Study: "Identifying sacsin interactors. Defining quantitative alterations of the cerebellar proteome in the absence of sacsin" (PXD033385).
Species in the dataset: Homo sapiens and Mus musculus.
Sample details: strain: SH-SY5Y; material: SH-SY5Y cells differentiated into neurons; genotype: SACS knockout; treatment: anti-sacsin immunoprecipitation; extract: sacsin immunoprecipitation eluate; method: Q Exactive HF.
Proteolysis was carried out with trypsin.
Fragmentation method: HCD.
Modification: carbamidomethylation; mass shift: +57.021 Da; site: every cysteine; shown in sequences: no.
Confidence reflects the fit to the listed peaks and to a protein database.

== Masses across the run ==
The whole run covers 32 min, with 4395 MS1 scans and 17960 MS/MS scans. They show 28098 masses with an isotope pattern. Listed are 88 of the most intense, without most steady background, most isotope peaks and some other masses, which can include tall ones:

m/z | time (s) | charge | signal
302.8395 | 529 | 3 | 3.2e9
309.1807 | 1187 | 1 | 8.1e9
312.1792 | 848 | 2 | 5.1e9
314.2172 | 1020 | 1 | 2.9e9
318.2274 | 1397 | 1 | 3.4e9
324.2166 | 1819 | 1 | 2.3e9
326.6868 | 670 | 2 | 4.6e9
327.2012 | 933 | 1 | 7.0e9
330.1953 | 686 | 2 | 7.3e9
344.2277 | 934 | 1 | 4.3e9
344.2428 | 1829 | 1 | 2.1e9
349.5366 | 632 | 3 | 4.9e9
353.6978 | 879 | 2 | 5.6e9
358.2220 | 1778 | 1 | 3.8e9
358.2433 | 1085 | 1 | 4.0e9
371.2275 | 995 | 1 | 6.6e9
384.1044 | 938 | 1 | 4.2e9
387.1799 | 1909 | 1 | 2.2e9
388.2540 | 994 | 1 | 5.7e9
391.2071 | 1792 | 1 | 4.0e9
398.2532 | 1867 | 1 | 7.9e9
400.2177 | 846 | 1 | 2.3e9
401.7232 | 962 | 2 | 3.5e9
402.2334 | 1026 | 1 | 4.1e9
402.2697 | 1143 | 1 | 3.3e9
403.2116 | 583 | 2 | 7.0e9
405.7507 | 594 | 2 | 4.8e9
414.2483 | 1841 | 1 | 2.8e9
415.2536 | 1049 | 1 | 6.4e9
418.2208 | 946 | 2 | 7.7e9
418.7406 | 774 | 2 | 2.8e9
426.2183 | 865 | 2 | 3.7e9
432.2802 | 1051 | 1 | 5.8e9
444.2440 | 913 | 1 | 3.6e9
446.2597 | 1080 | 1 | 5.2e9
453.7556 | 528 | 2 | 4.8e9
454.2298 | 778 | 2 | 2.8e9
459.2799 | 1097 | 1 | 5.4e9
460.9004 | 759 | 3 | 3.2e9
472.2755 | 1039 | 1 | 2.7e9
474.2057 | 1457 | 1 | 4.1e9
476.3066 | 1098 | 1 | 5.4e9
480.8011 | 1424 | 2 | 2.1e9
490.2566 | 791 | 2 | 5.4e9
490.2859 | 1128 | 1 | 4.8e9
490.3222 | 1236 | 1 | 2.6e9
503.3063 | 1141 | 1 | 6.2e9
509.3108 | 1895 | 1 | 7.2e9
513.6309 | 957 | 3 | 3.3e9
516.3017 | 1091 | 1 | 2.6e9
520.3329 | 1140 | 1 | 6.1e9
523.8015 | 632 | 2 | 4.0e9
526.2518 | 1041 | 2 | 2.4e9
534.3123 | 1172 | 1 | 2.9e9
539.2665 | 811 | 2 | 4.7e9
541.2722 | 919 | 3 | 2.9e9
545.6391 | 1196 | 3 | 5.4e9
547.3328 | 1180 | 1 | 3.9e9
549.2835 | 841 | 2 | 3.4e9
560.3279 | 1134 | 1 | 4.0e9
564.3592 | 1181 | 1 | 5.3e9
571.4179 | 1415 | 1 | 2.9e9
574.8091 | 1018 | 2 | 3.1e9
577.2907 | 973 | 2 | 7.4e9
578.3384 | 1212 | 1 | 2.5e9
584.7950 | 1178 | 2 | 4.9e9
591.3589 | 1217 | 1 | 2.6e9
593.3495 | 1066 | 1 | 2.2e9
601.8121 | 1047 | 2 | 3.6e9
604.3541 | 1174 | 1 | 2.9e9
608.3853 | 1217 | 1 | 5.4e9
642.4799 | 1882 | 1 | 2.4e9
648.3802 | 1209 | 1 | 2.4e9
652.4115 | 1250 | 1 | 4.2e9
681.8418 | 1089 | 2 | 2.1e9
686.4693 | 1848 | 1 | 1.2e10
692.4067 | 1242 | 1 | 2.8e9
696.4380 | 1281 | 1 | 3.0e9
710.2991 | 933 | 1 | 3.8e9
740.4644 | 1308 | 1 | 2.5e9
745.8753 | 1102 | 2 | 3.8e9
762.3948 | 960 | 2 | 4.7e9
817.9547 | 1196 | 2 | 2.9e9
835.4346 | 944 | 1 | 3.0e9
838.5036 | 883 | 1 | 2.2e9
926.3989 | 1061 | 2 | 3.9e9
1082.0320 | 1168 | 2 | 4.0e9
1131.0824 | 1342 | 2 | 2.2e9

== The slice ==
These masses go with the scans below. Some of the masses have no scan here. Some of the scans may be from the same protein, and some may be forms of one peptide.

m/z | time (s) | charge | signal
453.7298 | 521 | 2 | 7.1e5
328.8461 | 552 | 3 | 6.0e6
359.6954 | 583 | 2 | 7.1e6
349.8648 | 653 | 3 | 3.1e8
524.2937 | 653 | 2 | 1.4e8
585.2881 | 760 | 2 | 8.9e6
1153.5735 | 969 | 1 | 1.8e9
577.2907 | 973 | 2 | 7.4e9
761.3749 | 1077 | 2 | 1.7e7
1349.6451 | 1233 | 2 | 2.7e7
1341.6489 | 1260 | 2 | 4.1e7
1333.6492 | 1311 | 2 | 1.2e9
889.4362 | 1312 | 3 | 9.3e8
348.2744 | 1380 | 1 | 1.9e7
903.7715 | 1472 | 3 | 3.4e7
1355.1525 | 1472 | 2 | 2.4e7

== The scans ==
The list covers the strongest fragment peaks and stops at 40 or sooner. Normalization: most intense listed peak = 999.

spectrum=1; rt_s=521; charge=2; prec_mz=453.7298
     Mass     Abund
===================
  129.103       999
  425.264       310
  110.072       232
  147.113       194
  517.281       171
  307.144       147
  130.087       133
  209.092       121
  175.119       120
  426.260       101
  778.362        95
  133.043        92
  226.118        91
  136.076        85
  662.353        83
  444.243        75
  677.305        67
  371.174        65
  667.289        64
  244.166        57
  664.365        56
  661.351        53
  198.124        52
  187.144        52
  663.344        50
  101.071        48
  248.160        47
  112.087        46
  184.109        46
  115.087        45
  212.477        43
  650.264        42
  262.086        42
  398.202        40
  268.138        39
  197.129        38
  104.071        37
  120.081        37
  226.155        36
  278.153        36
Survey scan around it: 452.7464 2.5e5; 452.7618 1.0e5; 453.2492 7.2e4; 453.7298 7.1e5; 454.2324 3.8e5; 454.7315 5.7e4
Peak assignments: y1-H2O 129.103 | y1-NH3 130.087 | immonium C(cam) 133.043 | y1 147.113 | y2 307.144 | y4 517.281 | y5 677.305 | y6 778.362
Proposed peptides: {"KTCPICK": "99%"}

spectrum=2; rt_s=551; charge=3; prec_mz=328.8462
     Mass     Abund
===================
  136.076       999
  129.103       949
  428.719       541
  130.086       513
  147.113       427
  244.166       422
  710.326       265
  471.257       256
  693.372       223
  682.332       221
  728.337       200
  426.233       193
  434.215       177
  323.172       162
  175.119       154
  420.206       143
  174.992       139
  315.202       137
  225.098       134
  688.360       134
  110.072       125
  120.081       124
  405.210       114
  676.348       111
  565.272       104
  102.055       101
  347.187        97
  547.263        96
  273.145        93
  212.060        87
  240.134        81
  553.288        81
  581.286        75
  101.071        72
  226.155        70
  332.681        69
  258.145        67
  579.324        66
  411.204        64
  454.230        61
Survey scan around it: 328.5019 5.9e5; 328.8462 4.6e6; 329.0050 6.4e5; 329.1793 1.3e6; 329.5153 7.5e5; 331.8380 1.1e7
Peak assignments: immonium E 102.055 | immonium F 120.081 | y1-H2O 129.103 | y1-NH3 130.086 | immonium Y 136.076 | y1 147.113 | y2-H2O 258.145 | b4-NH3²⁺ 273.145 | prec-NH3³⁺ 323.172 | y5²⁺ 347.187 | y3-H2O 405.210 | b6-NH3²⁺ 411.204 | y6-NH3²⁺ 420.206 | y6²⁺ 428.719 | int YNR 434.215 | int NRFE 547.263 | y4 579.324 | int YNRF 581.286 | y5-NH3 676.348 | y5 693.372
Proposed peptides: {"KYNRFEK": "99%"}

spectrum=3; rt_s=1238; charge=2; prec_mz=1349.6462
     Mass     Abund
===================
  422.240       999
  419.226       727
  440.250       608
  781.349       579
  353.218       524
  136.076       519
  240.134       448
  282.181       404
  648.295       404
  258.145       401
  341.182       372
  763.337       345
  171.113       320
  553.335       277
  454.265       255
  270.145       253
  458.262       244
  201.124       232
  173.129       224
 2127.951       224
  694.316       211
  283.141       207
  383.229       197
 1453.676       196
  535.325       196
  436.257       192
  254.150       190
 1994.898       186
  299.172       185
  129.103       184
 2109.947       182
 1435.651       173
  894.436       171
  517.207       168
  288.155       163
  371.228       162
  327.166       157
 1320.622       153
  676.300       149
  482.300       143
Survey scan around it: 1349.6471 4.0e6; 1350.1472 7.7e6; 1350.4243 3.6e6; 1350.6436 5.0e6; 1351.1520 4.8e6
Peak assignments: y1-H2O 129.103 | b2 171.113 | int SI-CO 173.129 | int SI 201.124 | b3-H2O 240.134 | b3 258.145 | int SIS-H2O 270.145 | int SIS 288.155 | b4-H2O 353.218 | b4 371.228 | y4 419.226 | b5-H2O 440.250 | b5 458.262 | int PTSCA 517.207 | b6-H2O 553.335 | y6-H2O 676.300 | y6 694.316 | y7-H2O 763.337 | y7 781.349 | y8 894.436 | y13 1453.676 | y20-H2O 2109.947 | y20 2127.951
Proposed peptides: {"VASISLPTSCASAGTQCLISGW[Dioxidation]GNTK": "40%"}

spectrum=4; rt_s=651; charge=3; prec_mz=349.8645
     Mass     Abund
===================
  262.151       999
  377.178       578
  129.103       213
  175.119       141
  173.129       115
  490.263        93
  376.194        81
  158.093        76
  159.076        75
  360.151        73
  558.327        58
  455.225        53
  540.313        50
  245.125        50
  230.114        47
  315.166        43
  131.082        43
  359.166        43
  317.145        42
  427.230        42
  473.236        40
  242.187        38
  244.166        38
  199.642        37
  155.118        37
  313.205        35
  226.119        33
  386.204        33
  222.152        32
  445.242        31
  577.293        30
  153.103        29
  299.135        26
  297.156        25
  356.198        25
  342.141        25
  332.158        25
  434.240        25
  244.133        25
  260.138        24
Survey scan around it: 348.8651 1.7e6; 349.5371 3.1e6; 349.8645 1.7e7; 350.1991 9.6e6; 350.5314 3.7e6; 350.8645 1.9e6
Peak assignments: y1-NH3 158.093 | y1 175.119 | b2 242.187 | y3-NH3 386.204 | y4-NH3 473.236 | y4 490.263 | b6-H2O 540.313 | b6 558.327
Proposed peptides: {"LKSATGSEVR": "90%"}

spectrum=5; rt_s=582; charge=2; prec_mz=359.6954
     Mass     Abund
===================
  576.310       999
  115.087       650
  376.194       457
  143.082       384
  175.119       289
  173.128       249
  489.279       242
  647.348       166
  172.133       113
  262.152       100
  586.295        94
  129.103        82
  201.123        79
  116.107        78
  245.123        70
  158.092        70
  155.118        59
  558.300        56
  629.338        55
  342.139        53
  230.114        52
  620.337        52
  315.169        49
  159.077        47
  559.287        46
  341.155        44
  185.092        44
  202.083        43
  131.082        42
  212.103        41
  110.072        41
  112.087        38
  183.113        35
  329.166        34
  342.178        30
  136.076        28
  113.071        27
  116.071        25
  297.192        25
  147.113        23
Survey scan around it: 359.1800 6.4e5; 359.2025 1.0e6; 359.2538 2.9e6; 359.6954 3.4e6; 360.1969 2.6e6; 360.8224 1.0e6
Peak assignments: immonium R-NH3 112.087 | a2 115.087 | int AS-CO 131.082 | b2 143.082 | y1-NH3 158.092 | int AS 159.077 | int SL-CO 173.128 | y1 175.119 | int SL-H2O 183.113 | int SL 201.123 | int NS 202.083 | b3-H2O 212.103 | b3 230.114 | y2-NH3 245.123 | y2 262.152 | y6-H2O²⁺ 315.169 | y3 376.194 | y4 489.279 | y5-H2O 558.300 | y5-NH3 559.287 | y5 576.310 | y6-H2O 629.338 | y6 647.348
Proposed peptides: {"AASLNSR": "99%"}

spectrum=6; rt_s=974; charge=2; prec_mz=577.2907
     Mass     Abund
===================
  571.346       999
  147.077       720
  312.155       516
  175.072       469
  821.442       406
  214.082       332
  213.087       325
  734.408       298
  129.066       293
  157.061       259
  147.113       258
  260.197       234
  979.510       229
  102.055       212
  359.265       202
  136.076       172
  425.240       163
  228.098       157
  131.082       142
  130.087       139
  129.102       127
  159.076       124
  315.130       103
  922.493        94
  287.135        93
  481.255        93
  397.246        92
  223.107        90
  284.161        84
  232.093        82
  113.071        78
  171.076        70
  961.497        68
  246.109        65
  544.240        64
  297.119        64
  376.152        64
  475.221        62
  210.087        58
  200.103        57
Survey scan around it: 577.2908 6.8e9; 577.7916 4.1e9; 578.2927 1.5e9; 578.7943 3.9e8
Peak assignments: y1-H2O 129.102 | y1-NH3 130.087 | int GT-CO 131.082 | immonium Y 136.076 | a2 147.077 | y1 147.113 | b2-H2O 157.061 | int GT 159.076 | b2 175.072 | int PD 213.087 | b3-H2O 214.082 | int SGT-H2O 228.098 | b3 232.093 | int SGT 246.109 | y2 260.197 | int PDV 312.155 | b4-H2O 315.130 | y3 359.265 | int YPD 376.152 | int PDVL 425.240 | int YPDV 475.221 | y9-H2O²⁺ 481.255 | y5 571.346 | y6 734.408 | y7 821.442 | y8 922.493 | y9-H2O 961.497 | y9 979.510
Proposed peptides: {"SSGTSYPDVLK": "99%"}

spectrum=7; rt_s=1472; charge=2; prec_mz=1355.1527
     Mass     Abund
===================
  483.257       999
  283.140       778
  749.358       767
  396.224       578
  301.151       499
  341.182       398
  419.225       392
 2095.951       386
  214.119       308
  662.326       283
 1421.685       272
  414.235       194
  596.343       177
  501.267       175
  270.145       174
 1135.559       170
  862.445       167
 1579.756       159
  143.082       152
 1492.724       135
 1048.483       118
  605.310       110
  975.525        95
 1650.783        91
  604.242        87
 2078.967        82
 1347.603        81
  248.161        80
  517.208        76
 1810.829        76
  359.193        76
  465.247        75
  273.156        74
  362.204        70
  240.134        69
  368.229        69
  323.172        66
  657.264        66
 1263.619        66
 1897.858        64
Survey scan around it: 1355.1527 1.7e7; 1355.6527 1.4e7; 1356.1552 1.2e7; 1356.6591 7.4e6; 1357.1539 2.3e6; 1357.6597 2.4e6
Peak assignments: b1 143.082 | b2 214.119 | y2 248.161 | a3 273.156 | b3-H2O 283.140 | b3 301.151 | int ASIS 359.193 | y3 362.204 | b4-H2O 396.224 | b4 414.235 | y4 419.225 | b5-H2O 483.257 | b5 501.267 | int PTSCA 517.208 | b6-H2O 596.343 | int PTSCAS 604.242 | y5 605.310 | y6 662.326 | y7 749.358 | y8 862.445 | y9 975.525 | y20²⁺ 1048.483 | y10 1135.559 | y11 1263.619 | y13 1421.685 | y14 1492.724 | y15 1579.756 | y16 1650.783 | y17 1810.829 | y18 1897.858 | y20 2095.951
Proposed peptides: {"[Carbamyl]-VASISLPTSCASAGTQCLISGWGNTK": "90%"}

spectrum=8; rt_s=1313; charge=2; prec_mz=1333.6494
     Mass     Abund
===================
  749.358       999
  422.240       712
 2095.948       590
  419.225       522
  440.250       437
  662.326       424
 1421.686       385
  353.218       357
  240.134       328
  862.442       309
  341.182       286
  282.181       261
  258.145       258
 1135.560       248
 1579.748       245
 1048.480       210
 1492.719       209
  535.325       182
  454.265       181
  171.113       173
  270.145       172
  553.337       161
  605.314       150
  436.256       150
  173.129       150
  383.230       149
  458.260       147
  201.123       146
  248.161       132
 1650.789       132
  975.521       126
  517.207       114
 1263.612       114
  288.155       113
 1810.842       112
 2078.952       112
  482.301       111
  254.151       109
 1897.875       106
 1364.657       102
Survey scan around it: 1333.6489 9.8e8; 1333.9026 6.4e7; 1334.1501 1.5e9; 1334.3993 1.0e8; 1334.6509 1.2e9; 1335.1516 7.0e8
Relative to scan 7, this peptide measures about 43.01 Da lighter. Recurring here: that scan's y13, y14, y15, y16, y17, y18, y20 and y20²⁺. Moved by the same mass: scan 7's b2 to 171.113, b3 to 258.145, b5 to 458.260.
Peak assignments: b2 171.113 | int SI-CO 173.129 | int SI 201.123 | b3-H2O 240.134 | y2 248.161 | b3 258.145 | int SIS-H2O 270.145 | int SIS 288.155 | b4-H2O 353.218 | y4 419.225 | b5-H2O 440.250 | b5 458.260 | int PTSCA 517.207 | b6-H2O 553.337 | y6 662.326 | y7 749.358 | y8 862.442 | y9 975.521 | y20²⁺ 1048.480 | y10 1135.560 | y11 1263.612 | y12 1364.657 | y13 1421.686 | y14 1492.719 | y15 1579.748 | y16 1650.789 | y17 1810.842 | y18 1897.875 | y20-NH3 2078.952 | y20 2095.948
Proposed peptides: {"VASISLPTSCASAGTQCLISGWGNTK": "99%"}

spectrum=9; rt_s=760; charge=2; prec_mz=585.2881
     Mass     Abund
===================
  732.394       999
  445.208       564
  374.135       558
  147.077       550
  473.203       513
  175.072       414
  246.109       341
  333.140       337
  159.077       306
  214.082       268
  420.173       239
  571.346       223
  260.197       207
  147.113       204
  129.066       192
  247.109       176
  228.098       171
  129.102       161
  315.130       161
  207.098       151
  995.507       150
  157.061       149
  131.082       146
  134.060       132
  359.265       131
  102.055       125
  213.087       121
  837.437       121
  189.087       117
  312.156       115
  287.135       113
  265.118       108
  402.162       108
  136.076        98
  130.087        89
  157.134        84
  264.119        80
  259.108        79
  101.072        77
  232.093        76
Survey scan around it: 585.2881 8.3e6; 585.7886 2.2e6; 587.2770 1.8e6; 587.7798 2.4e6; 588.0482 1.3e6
Peak assignments: y1-H2O 129.102 | y1-NH3 130.087 | int GT-CO 131.082 | immonium Y 136.076 | a2 147.077 | y1 147.113 | b2-H2O 157.061 | int GT 159.077 | b2 175.072 | int TS 189.087 | b3-H2O 214.082 | int SGT-H2O 228.098 | b3 232.093 | int SGT 246.109 | y2 260.197 | b4-H2O 315.130 | b4 333.140 | y3 359.265 | b5-H2O 402.162 | b5 420.173 | y6-H2O 732.394 | y7 837.437 | y9 995.507
Proposed peptides: {"SSGTSYP[Oxidation]DVLK": "30%"}

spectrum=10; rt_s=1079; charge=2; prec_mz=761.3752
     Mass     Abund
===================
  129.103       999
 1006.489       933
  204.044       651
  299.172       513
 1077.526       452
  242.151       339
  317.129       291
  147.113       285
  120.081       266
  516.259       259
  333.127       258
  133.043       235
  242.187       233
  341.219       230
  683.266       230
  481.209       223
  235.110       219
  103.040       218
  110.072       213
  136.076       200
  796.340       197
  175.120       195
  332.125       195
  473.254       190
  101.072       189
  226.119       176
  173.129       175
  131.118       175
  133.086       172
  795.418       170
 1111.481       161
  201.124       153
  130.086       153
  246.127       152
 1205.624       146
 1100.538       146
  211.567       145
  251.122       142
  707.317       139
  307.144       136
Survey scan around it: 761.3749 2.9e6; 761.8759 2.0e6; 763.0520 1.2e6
Peak assignments: y1-H2O 129.103 | y1-NH3 130.086 | immonium C(cam) 133.043 | y1 147.113 | b1 204.044 | y2 307.144 | b2 317.129 | y4 481.209 | b4 516.259 | y6 683.266 | y9 1006.489 | y10 1077.526 | y11 1205.624
Proposed peptides: {"[Carbamyl]-CLKAPILSDSSCK": "90%"}

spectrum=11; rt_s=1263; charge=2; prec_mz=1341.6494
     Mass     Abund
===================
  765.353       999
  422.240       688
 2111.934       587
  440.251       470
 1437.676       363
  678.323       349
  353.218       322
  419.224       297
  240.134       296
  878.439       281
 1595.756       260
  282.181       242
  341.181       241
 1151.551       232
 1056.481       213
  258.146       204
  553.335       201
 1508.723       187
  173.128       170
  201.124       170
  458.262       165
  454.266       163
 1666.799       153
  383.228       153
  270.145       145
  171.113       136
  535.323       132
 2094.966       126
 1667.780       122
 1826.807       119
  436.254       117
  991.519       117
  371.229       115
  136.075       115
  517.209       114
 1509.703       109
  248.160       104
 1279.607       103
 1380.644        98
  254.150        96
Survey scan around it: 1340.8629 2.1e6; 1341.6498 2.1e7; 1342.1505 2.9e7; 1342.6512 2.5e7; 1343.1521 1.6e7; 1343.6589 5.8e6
Against scan 8, the neutral mass is about 16.00 Da heavier. The peaks in common include that scan's b2, b3, b5, y2 and y4. Moved by the same mass: scan 8's y6 to 678.323, y7 to 765.353, y8 to 878.439, y9 to 991.519, y10 to 1151.551.
Peak assignments: b2 171.113 | int SI-CO 173.128 | int SI 201.124 | b3-H2O 240.134 | y2 248.160 | b3 258.146 | b4-H2O 353.218 | b4 371.229 | y4 419.224 | b5-H2O 440.251 | b5 458.262 | int PTSCA 517.209 | b6-H2O 553.335 | y6 678.323 | y7 765.353 | y8 878.439 | y9 991.519 | y20²⁺ 1056.481 | y10 1151.551 | y11 1279.607 | y12 1380.644 | y13 1437.676 | y14 1508.723 | y15 1595.756 | y16 1666.799 | y17 1826.807 | y20 2111.934
Proposed peptides: {"VASISLPTSCASAGTQCLISGW[Oxidation]GNTK": "75%"}

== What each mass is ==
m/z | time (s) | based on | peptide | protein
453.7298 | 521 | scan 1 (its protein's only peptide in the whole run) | KTCPICK | RNF167 (rests on one peptide)
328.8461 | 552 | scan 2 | KYNRFEK | RPS11
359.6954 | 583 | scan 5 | AASLNSR | PRSS1 of Bos taurus, a contaminant
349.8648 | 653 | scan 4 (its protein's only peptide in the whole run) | LKSATGSEVR | BLTP2 (rests on one peptide)
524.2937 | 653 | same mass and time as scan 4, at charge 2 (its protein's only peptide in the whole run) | LKSATGSEVR | BLTP2 (rests on one peptide)
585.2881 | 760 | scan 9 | SSGTSYP[Oxidation]DVLK (only a guess) | PRSS1 of Bos taurus, a contaminant, if the peptide is right
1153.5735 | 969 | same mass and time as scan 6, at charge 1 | SSGTSYPDVLK | PRSS1 of Bos taurus, a contaminant
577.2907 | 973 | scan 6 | SSGTSYPDVLK | PRSS1 of Bos taurus, a contaminant
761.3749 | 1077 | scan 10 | [Carbamyl]-CLKAPILSDSSCK | PRSS1 of Bos taurus, a contaminant
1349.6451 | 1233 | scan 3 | VASISLPTSCASAGTQCLISGW[Dioxidation]GNTK (only a guess) | PRSS1 of Bos taurus, a contaminant, if the peptide is right
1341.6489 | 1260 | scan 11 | VASISLPTSCASAGTQCLISGW[Oxidation]GNTK (uncertain) | PRSS1 of Bos taurus, a contaminant, if the peptide is right
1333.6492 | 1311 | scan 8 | VASISLPTSCASAGTQCLISGWGNTK | PRSS1 of Bos taurus, a contaminant
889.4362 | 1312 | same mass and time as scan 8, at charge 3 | VASISLPTSCASAGTQCLISGWGNTK | PRSS1 of Bos taurus, a contaminant
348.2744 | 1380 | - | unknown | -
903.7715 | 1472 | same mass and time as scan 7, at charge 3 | [Carbamyl]-VASISLPTSCASAGTQCLISGWGNTK | PRSS1 of Bos taurus, a contaminant
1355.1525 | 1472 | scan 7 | [Carbamyl]-VASISLPTSCASAGTQCLISGWGNTK | PRSS1 of Bos taurus, a contaminant

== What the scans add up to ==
- Scans 5, 6, 7, 8 and 10: 4 peptides of Serine protease 1 (PRSS1, P00760, Bos taurus), a common contaminant. These scans cover residues 116-172 of its 246 residues. Scans 3, 9 and 11 may belong here too.